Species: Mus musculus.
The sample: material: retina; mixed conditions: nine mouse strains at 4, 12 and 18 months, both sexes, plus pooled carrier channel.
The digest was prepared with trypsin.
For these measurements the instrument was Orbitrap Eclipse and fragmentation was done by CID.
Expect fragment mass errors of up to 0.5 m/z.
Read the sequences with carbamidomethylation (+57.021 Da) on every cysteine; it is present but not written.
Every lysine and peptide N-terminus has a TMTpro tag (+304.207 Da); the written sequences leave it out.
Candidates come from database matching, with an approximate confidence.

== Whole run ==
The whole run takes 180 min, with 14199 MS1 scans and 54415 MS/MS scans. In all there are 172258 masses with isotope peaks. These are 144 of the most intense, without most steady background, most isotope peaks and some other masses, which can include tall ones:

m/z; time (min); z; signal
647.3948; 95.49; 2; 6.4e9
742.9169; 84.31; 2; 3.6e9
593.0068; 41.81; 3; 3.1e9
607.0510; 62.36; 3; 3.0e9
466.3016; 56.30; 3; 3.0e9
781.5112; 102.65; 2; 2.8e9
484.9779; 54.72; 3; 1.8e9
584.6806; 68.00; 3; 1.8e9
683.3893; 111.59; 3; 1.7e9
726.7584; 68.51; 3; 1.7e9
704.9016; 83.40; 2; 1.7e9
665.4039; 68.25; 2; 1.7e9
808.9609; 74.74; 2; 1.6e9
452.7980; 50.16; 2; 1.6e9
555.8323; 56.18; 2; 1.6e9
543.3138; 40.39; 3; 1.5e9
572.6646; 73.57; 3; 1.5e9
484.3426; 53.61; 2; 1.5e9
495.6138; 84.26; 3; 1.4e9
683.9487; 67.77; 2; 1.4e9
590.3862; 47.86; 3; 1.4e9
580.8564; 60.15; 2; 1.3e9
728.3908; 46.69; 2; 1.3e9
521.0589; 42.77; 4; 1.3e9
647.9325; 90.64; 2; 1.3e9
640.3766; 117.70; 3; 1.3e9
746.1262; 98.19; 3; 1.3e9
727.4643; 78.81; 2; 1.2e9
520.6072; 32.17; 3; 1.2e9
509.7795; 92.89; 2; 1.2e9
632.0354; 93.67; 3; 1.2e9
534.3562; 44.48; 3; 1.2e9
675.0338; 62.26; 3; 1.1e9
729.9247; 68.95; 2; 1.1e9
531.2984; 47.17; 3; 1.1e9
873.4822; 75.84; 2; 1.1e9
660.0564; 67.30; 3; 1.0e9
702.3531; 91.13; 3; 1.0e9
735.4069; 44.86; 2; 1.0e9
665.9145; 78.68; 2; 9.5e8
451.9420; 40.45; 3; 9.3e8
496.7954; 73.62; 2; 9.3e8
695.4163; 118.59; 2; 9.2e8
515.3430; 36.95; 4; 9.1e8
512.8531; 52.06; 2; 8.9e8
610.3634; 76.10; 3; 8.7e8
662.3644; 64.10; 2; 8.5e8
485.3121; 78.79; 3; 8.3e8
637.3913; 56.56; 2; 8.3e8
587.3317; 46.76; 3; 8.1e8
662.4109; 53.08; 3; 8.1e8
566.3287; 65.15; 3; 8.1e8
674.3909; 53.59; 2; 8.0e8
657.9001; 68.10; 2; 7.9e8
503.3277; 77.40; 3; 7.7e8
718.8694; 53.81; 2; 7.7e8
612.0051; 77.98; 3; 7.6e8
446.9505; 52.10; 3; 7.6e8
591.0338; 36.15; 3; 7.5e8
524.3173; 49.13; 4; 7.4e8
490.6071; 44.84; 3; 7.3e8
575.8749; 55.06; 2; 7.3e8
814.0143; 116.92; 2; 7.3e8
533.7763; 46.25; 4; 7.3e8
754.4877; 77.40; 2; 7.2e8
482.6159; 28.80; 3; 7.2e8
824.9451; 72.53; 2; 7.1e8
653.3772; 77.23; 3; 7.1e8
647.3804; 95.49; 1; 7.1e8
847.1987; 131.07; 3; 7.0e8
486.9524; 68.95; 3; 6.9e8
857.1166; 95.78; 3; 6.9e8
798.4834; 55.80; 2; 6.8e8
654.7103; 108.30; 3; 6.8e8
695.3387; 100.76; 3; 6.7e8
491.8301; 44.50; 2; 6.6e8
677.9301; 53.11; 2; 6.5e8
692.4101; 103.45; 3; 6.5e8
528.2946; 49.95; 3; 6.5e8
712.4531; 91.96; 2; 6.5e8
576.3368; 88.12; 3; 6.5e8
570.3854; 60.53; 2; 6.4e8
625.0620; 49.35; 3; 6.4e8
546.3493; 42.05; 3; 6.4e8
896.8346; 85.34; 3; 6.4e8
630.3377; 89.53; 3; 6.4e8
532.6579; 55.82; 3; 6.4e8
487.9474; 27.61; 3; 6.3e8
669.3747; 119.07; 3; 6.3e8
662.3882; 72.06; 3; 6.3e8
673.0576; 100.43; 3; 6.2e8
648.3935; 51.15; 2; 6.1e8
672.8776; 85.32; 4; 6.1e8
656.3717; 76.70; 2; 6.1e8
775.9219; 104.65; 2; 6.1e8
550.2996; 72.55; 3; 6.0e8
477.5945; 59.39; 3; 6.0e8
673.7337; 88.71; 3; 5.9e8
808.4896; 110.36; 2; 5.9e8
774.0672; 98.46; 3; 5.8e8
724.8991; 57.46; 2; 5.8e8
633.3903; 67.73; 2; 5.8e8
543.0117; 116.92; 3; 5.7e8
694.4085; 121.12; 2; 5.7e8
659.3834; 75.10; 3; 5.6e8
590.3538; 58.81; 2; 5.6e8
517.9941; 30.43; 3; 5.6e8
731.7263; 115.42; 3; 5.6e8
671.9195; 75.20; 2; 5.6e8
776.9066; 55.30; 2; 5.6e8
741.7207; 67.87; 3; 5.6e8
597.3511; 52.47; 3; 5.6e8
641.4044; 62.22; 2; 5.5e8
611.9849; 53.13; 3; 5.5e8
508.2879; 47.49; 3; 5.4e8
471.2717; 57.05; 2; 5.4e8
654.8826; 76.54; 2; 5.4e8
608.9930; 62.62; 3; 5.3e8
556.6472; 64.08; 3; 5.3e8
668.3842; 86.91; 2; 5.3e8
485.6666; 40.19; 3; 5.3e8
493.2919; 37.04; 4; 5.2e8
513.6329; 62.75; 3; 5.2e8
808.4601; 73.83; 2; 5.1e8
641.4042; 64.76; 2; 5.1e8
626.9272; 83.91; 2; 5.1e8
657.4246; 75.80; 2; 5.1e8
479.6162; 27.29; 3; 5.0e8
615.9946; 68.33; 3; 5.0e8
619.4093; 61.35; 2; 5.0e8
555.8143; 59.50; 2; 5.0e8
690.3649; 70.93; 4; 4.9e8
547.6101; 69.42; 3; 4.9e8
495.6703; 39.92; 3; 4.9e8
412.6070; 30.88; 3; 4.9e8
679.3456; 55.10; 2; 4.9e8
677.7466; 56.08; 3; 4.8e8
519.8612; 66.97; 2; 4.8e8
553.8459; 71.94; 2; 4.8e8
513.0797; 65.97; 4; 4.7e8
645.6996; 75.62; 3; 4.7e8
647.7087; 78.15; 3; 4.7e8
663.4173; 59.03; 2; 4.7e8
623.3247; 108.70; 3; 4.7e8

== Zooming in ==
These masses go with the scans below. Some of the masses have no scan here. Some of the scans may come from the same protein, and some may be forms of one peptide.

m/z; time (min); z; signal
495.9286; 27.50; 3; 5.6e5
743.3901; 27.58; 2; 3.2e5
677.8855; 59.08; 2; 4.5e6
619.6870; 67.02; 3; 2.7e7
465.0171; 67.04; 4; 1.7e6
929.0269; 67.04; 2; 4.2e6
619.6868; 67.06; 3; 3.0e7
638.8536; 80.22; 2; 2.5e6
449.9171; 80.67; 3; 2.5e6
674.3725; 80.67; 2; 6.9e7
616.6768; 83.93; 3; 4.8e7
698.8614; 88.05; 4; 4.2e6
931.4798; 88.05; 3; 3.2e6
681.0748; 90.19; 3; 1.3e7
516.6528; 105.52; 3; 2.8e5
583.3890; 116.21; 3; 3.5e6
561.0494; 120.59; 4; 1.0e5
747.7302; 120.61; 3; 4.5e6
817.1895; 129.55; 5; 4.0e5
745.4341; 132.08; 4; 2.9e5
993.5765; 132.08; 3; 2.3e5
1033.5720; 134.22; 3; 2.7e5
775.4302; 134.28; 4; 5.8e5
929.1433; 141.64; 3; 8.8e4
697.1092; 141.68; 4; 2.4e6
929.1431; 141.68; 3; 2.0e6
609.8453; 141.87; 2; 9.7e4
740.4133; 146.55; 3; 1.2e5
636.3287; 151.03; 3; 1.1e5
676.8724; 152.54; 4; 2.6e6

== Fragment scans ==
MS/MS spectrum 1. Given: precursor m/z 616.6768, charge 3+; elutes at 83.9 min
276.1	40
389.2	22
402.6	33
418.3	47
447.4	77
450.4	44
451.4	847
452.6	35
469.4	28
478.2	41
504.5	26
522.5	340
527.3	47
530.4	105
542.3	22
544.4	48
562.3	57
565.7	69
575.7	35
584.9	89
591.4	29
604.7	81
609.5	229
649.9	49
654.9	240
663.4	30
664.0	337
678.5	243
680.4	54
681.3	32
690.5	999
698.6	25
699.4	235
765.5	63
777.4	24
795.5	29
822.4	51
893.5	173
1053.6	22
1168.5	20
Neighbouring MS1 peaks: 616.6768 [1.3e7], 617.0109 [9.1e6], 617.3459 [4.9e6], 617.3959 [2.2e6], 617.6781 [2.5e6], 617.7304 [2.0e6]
Peptide: LFISGACDASAK [confident, 99%]
Marked peaks: 418.3: b1; 447.4: b6^2+; 451.4: y1; 452.6: y1 13C; 478.2: y6^2+; 522.5: y2; 527.3: b7^2+; 542.3: y8^2+; 584.9: b8^2+; 591.4: y3-18; 609.5: y3; 654.9: b10-18^2+; 663.4: y4-17; 664.0: b10^2+; 678.5: b3; 680.4: y4; 690.5: b11-18^2+; 699.4: b11^2+; 765.5: b4; 777.4: y5-18; 795.5: y5; 822.4: b5; 893.5: b6; 1053.6: b7; 1168.5: b8

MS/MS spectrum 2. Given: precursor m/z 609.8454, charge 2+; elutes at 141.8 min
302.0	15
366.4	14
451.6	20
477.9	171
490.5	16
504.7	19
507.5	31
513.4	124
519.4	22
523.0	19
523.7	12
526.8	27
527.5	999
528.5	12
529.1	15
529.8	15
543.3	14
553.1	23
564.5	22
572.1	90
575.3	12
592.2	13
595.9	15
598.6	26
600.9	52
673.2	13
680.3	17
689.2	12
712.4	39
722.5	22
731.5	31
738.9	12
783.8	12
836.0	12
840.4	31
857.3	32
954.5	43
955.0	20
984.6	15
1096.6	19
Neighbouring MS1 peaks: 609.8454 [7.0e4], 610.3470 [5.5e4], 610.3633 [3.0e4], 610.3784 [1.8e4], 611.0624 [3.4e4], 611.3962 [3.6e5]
Peptide: FFIQNVF [tentative, 45%]
Marked peaks: 600.9: precursor-18^2+; 712.4: b3; 840.4: b4; 954.5: b5

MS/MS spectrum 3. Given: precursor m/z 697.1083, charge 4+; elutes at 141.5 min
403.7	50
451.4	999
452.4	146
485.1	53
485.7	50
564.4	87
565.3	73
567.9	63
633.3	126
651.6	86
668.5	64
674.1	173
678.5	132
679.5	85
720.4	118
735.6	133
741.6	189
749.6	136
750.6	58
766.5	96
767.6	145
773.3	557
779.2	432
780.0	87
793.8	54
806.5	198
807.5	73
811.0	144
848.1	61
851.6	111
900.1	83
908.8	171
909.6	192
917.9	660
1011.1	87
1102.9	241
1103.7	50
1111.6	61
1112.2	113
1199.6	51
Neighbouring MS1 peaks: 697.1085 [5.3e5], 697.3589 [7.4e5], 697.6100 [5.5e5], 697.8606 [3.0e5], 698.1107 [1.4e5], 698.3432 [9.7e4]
Peptide: LLFAGYDDFNCNVWDSLK [confident, 99%]
Marked peaks: 451.4: y1; 452.4: y1 13C; 564.4: y2; 651.6: y3; 674.1: b9^2+; 678.5: b3; 720.4: y9^2+; 749.6: b4; 750.6: b4 13C; 766.5: y4; 806.5: b5; 807.5: b5 13C; 811.0: b11^2+; 851.6: y11^2+; 900.1: y12-18^2+; 908.8: y12^2+ or b13-18^2+; 917.9: b13^2+; 1111.6: b16^2+; 1199.6: b8

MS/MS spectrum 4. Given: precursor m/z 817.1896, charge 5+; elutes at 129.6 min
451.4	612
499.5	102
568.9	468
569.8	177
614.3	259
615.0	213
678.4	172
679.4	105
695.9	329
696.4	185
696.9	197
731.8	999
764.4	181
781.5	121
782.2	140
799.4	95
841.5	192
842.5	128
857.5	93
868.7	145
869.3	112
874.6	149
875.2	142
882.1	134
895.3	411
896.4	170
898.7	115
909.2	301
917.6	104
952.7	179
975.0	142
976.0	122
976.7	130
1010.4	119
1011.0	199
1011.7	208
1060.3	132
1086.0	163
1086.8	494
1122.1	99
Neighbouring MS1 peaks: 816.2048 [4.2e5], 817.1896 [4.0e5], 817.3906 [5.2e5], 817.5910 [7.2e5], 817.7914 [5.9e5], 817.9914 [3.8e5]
Peptide: SSWVMTCAYAPSGNFVACGGLDNMCSIYNLK [fairly confident, 90%]
Marked peaks: 451.4: y1; 678.4: y3; 695.9: b9^2+; 764.4: b4; 781.5: y10^2+; 841.5: y4; 842.5: y4 13C; 895.3: b5; 896.4: b5 13C; 909.2: b14^2+; 975.0: y14^2+; 1011.0: y15^2+; 1060.3: y16^2+

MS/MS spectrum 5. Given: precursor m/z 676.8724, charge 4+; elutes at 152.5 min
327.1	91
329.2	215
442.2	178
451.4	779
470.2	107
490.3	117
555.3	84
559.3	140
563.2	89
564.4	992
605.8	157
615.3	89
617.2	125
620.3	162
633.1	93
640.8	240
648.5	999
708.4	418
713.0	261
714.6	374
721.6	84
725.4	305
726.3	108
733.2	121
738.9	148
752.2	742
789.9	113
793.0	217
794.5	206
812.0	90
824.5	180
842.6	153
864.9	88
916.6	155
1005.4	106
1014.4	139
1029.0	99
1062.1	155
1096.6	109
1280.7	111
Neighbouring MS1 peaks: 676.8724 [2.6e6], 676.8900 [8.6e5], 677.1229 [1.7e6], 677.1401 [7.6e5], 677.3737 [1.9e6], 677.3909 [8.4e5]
Peptide: VMIPQDEYPEINFVGLLIGPR [fairly confident, 90%]
Marked peaks: 329.2: y3; 442.2: y4; 555.3: y5; 559.3: b7^2+; 640.8: b8^2+; 648.5: b3; 708.4: y7-17; 713.0: y13^2+; 725.4: y7; 726.3: y7 13C; 794.5: y14^2+; 824.5: y8; 916.6: y16^2+; 1029.0: y18^2+; 1280.7: b8

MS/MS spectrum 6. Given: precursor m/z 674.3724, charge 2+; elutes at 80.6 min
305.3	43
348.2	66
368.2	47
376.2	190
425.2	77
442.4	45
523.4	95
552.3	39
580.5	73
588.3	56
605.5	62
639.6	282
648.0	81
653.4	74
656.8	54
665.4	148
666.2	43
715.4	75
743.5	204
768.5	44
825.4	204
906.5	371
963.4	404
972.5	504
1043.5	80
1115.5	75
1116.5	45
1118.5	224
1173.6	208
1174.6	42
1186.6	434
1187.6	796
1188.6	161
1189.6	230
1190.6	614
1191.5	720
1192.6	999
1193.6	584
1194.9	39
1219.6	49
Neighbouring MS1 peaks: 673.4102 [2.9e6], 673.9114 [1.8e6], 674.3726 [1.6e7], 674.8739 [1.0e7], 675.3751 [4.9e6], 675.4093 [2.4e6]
Peptide: AFGYYGPLR [confident, 99%]
Marked peaks: 348.2: a1; 368.2: y3-17; 376.2: b1; 442.4: y4; 523.4: b2; 552.3: a3; 580.5: b3; 588.3: y5-17; 605.5: y5; 665.4: precursor-18^2+; 715.4: a4; 743.5: b4; 768.5: y6; 825.4: y7; 906.5: b5; 963.4: b6; 972.5: y8; 1043.5: b7-17; 1173.6: b8; 1174.6: b8 13C

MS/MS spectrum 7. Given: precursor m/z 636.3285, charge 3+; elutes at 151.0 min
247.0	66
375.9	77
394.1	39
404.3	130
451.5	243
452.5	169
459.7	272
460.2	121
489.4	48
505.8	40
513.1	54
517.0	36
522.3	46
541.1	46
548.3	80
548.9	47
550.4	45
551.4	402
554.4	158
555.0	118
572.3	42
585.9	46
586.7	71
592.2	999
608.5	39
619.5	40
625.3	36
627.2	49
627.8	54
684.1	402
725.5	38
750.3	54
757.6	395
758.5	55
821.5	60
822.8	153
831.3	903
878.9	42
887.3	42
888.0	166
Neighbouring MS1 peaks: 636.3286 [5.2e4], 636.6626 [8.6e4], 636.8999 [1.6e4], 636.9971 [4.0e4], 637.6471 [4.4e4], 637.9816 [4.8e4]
Peptide: LCATQFNNIFFLD [fairly confident, 90%]
Marked peaks: 247.0: y2; 394.1: y3; 550.4: a2; 684.1: b9^2+; 757.6: b10^2+; 831.3: b11^2+

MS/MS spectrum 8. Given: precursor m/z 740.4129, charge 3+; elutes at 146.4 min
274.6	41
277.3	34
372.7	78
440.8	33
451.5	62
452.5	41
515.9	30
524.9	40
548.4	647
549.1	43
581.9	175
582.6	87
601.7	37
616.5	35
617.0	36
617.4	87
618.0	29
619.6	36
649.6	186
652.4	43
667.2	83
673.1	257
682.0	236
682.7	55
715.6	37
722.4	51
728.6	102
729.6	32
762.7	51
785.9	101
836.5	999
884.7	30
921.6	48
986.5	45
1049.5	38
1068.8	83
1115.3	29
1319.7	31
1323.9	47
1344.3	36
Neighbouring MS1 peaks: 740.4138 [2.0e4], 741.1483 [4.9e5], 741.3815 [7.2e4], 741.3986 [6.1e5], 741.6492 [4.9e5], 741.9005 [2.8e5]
Peptide: PNFEEFFEILTPK [confident, 99%]
Marked peaks: 451.5: y1; 548.4: y2; 649.6: y3; 673.1: b8^2+; 762.7: y4; 785.9: b10^2+; 836.5: b11^2+; 921.6: b5; 1068.8: b6

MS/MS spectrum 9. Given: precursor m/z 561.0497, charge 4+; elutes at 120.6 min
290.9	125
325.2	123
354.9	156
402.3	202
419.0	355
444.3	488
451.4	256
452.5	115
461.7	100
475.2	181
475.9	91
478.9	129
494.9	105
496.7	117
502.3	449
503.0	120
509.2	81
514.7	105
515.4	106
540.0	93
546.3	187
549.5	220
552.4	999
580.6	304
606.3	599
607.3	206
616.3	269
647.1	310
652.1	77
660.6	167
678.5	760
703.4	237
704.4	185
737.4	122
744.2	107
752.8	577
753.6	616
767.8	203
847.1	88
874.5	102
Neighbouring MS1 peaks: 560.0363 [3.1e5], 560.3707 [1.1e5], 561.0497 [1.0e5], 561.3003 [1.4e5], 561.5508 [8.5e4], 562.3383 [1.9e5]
Peptide: FQQQLEQLNAMGFLNR [confident, 99%]
Marked peaks: 402.3: y3; 461.7: y8^2+; 549.5: y4; 552.4: a2; 580.6: b2; 606.3: y5; 607.3: y5 13C; 647.1: y11^2+; 660.6: b8^2+; 703.4: y12^2+; 737.4: y6; 744.2: b10-18^2+; 752.8: b10^2+; 767.8: y13^2+; 847.1: b12^2+

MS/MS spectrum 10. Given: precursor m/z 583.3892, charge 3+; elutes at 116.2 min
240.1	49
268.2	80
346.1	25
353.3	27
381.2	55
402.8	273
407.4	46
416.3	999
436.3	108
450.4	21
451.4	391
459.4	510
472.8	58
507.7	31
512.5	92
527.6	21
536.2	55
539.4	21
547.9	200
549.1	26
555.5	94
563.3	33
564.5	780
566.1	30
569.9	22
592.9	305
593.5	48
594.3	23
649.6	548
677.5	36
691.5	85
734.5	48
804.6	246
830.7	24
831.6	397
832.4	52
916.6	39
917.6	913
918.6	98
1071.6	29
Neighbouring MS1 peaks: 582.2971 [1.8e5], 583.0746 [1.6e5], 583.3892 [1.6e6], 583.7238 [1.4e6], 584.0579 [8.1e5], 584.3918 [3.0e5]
Peptide: TTALLLPGIIK [confident, 99%]
Marked peaks: 402.8: b5^2+; 416.3: y5^2+; 450.4: b6-18^2+; 451.4: y1; 459.4: b6^2+; 472.8: y6^2+; 564.5: y2; 592.9: b9^2+; 649.6: b10^2+; 677.5: y3; 691.5: b4; 734.5: y4; 804.6: b5; 831.6: y5; 832.4: y5 13C; 917.6: b6; 918.6: b6 13C; 1071.6: b8

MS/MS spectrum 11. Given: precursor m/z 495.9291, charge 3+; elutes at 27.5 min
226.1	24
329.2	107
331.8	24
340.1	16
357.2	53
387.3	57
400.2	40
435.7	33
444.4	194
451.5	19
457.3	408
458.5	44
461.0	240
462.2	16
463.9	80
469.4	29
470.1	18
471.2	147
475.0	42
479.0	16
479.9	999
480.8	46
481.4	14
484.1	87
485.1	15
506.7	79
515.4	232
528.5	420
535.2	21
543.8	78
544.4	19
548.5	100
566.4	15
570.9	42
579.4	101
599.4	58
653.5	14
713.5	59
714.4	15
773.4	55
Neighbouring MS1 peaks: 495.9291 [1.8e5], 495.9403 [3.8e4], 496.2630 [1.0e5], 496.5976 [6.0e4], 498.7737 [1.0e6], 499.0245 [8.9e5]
Peptide: NEPQNAAGAPGR [confident, 99%]
Marked peaks: 329.2: y3; 357.2: y8^2+; 400.2: y4; 444.4: b5^2+; 457.3: y5; 458.5: y5 13C; 479.9: b6^2+; 515.4: b7^2+; 528.5: y6; 543.8: b8^2+; 548.5: b2; 579.4: b9^2+; 599.4: y7; 713.5: y8; 714.4: y8 13C; 773.4: b4

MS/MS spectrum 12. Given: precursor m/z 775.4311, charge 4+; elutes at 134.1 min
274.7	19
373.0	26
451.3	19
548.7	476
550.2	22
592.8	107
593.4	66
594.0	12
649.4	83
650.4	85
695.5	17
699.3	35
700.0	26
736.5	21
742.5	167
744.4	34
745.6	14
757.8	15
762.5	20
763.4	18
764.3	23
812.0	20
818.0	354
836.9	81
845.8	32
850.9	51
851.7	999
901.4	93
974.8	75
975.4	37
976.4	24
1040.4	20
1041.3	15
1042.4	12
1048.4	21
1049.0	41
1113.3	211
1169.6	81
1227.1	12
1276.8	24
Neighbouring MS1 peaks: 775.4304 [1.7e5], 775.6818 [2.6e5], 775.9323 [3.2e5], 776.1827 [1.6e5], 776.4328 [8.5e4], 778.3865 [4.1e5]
Against scan 8, the neutral mass is about 879.48 Da heavier. The peaks in common include that scan's y1, y2, y3 and y4.
Peptide: DFQGKPNFEEFFEILTPK [confident, 99%]
Marked peaks: 451.3: y1; 548.7: y2; 592.8: b5^2+; 649.4: y3; 744.4: y4-18; 745.6: y4-18 13C; 762.5: y4; 836.9: b9^2+; 901.4: b10^2+; 974.8: b11^2+; 1048.4: b12^2+; 1169.6: b14^2+

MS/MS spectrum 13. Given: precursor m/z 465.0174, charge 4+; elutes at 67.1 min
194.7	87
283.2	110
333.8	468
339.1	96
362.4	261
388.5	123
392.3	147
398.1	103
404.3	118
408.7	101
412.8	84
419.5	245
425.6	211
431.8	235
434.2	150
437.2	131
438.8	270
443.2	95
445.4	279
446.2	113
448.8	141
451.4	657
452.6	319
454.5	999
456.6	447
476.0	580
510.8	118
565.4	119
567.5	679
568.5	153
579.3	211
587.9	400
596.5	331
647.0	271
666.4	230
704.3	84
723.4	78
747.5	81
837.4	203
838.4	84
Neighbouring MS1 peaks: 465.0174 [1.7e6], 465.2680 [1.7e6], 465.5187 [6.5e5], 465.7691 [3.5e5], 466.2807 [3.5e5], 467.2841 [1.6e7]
Peptide: VYVGNLGNNGNK [confident, 99%]
Marked peaks: 283.2: y2^2+; 333.8: b3^2+; 404.3: b1; 434.2: y1-17; 451.4: y1; 454.5: y6^2+; 476.0: b6^2+; 510.8: y7^2+; 565.4: y2; 567.5: b2; 568.5: b2 13C; 596.5: y9^2+; 647.0: b10^2+; 666.4: b3; 704.3: b11^2+; 723.4: b4; 837.4: b5; 838.4: b5 13C

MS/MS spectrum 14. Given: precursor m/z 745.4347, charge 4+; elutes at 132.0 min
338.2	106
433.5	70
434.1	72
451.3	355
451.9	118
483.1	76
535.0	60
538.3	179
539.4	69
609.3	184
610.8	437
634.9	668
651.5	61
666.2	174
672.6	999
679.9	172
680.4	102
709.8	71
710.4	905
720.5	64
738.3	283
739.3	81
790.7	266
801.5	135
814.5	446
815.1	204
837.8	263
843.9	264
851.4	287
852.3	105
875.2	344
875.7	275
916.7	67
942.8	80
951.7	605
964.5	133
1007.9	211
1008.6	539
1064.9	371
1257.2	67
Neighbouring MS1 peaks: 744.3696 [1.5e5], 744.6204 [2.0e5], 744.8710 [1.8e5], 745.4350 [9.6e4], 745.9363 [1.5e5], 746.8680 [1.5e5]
Peptide: QKPGIGLDAINDALLLEASIYR [confident, 99%]
Marked peaks: 338.2: y2; 433.5: b2^2+; 451.3: y3; 483.1: y8^2+; 538.3: y4; 609.3: y5; 680.4: y12-18^2+; 738.3: y6; 739.3: y6 13C; 801.5: b10^2+; 851.4: y7; 852.3: y7 13C; 942.8: b13-18^2+; 951.7: b13^2+; 964.5: y8; 1007.9: b14^2+; 1064.9: b15^2+

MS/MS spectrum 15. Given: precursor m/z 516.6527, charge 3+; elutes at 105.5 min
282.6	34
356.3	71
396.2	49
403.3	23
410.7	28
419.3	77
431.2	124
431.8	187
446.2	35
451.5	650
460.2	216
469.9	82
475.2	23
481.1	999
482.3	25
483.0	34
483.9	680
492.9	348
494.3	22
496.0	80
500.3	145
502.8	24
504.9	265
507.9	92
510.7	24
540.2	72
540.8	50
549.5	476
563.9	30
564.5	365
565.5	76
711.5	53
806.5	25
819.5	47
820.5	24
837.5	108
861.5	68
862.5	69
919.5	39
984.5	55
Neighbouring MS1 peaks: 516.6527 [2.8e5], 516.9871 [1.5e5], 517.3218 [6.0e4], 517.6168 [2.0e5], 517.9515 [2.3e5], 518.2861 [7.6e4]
Peptide: LFNGTFLK [confident, 99%]
Marked peaks: 356.3: y3^2+; 419.3: b5^2+; 451.5: y1; 549.5: b7^2+; 564.5: y2; 711.5: y3; 819.5: b5-18; 820.5: b5-18 13C; 837.5: b5; 984.5: b6

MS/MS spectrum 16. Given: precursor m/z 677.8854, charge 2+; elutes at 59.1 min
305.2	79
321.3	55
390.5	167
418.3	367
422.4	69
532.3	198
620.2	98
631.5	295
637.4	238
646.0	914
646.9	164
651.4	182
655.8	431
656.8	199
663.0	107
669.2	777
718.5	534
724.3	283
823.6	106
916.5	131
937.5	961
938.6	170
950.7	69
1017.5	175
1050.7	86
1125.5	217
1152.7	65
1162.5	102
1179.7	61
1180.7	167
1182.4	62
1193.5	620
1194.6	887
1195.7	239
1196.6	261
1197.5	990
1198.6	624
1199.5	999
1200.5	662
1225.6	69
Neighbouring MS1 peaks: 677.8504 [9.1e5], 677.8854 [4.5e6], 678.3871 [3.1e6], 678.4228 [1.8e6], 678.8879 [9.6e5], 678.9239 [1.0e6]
Peptide: INVSPTTYR [confident, 99%]
Marked peaks: 321.3: y2-17; 418.3: b1; 422.4: y3-17; 532.3: b2; 620.2: y5-17; 631.5: b3; 637.4: y5; 669.2: precursor-18^2+; 718.5: b4; 724.3: y6; 823.6: y7; 916.5: b6; 937.5: y8; 938.6: y8 13C; 1017.5: b7; 1152.7: a8; 1180.7: b8

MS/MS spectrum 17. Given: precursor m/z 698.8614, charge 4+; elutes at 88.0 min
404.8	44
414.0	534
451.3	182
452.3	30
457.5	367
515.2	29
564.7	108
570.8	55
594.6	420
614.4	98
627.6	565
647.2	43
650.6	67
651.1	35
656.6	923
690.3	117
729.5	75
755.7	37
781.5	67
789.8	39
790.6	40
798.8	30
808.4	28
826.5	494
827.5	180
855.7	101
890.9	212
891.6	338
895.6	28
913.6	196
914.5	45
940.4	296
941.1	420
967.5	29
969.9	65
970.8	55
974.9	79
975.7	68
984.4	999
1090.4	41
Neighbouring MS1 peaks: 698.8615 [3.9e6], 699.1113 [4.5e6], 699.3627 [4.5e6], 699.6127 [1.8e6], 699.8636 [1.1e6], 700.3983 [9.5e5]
Peptide: TVFVGHTGDCMSLAVSPDYK [confident, 99%]
Marked peaks: 414.0: y4^2+; 451.3: y1; 452.3: y1 13C; 457.5: y5^2+; 614.4: y2; 690.3: b10^2+; 729.5: y3; 798.8: b12^2+; 826.5: y4; 827.5: y4 13C; 855.7: b13^2+; 890.9: b14^2+; 895.6: y5-18; 913.6: y5; 914.5: y5 13C; 940.4: b15^2+; 984.4: b16^2+

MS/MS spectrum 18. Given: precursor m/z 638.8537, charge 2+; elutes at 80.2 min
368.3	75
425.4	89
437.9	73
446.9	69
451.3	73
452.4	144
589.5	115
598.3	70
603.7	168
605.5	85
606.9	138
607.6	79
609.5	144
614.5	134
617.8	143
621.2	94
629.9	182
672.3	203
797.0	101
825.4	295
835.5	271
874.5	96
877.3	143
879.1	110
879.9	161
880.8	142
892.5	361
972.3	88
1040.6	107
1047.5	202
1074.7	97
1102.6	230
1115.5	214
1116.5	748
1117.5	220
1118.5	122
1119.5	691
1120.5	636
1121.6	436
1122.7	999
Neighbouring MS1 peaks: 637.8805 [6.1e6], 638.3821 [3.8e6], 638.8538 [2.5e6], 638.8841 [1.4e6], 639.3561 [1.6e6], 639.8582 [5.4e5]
Relative to scan 6, the neutral mass is about 71.04 Da lighter. Shared peaks include scan 6's y5 and y7. Moved by the same mass: that scan's b2 to 452.4 (b1 here), b4 to 672.3 (b3 here), b5 to 835.5 (b4 here), b6 to 892.5 (b5 here), b8 to 1102.6 (b7 here).
Peptide: FGYYGPLR [confident, 99%]
Marked peaks: 368.3: y3-17; 452.4: b1; 605.5: y5; 629.9: precursor-18^2+; 672.3: b3; 825.4: y7; 835.5: b4; 874.5: b5-18; 892.5: b5; 1102.6: b7

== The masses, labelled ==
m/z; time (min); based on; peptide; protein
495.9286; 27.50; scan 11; NEPQNAAGAPGR; Rab5c
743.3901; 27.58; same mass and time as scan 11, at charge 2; NEPQNAAGAPGR; Rab5c
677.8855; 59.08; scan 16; INVSPTTYR; Gucy1a1
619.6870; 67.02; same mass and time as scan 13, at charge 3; VYVGNLGNNGNK; Srsf3
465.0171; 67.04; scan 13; VYVGNLGNNGNK; Srsf3
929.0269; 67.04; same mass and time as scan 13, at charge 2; VYVGNLGNNGNK; Srsf3
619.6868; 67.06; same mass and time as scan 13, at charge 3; VYVGNLGNNGNK; Srsf3
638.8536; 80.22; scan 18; FGYYGPLR; Srsf3
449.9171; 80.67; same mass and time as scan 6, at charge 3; AFGYYGPLR; Srsf3
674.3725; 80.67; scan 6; AFGYYGPLR; Srsf3
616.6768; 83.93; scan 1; LFISGACDASAK; Gnb3
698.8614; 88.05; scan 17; TVFVGHTGDCMSLAVSPDYK; Gnb3
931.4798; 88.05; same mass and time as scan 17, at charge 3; TVFVGHTGDCMSLAVSPDYK; Gnb3
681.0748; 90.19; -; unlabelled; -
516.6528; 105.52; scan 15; LFNGTFLK; Ccz1
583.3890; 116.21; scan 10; TTALLLPGIIK; Gucy1a1
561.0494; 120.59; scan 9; FQQQLEQLNAMGFLNR; Ubqln2
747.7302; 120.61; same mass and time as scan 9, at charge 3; FQQQLEQLNAMGFLNR; Ubqln2
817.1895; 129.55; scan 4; SSWVMTCAYAPSGNFVACGGLDNMCSIYNLK; Gnb3
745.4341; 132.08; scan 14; QKPGIGLDAINDALLLEASIYR; Fdps
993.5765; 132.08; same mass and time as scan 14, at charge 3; QKPGIGLDAINDALLLEASIYR; Fdps
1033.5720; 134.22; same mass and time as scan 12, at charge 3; DFQGKPNFEEFFEILTPK; Gucy1a1
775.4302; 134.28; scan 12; DFQGKPNFEEFFEILTPK; Gucy1a1
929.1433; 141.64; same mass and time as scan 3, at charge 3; LLFAGYDDFNCNVWDSLK; Gnb3
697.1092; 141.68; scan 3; LLFAGYDDFNCNVWDSLK; Gnb3
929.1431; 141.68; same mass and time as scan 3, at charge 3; LLFAGYDDFNCNVWDSLK; Gnb3
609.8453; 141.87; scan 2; FFIQNVF (only a guess); Iars1, if the peptide is right
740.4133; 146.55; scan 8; PNFEEFFEILTPK; Gucy1a1
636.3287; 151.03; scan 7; LCATQFNNIFFLD; Ccz1
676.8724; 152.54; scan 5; VMIPQDEYPEINFVGLLIGPR; Sf1

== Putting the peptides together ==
- Scans 1, 3, 4 and 17: 4 peptides of Guanine nucleotide-binding protein G(I)/G(S)/G(T) subunit beta-3 (Gnb3, Q61011). These scans cover residues 97-127, 178-209 and 284-301 of its 340 residues.
- Scans 6, 13 and 18: 3 peptides of Serine/arginine-rich splicing factor 3 (Srsf3, P84104). These scans cover residues 12-23 and 29-37 of its 164 residues.
- Scans 7 and 15: 2 peptides of Vacuolar fusion protein CCZ1 homolog (Ccz1, Q8C1Y8). These scans cover residues 145-152 and 468-480 of its 480 residues.
- Scans 8, 10, 12 and 16: 4 peptides of Guanylate cyclase soluble subunit alpha-1 (Gucy1a1, Q9ERL9). These scans cover residues 210-220, 313-330 and 616-624 of its 691 residues.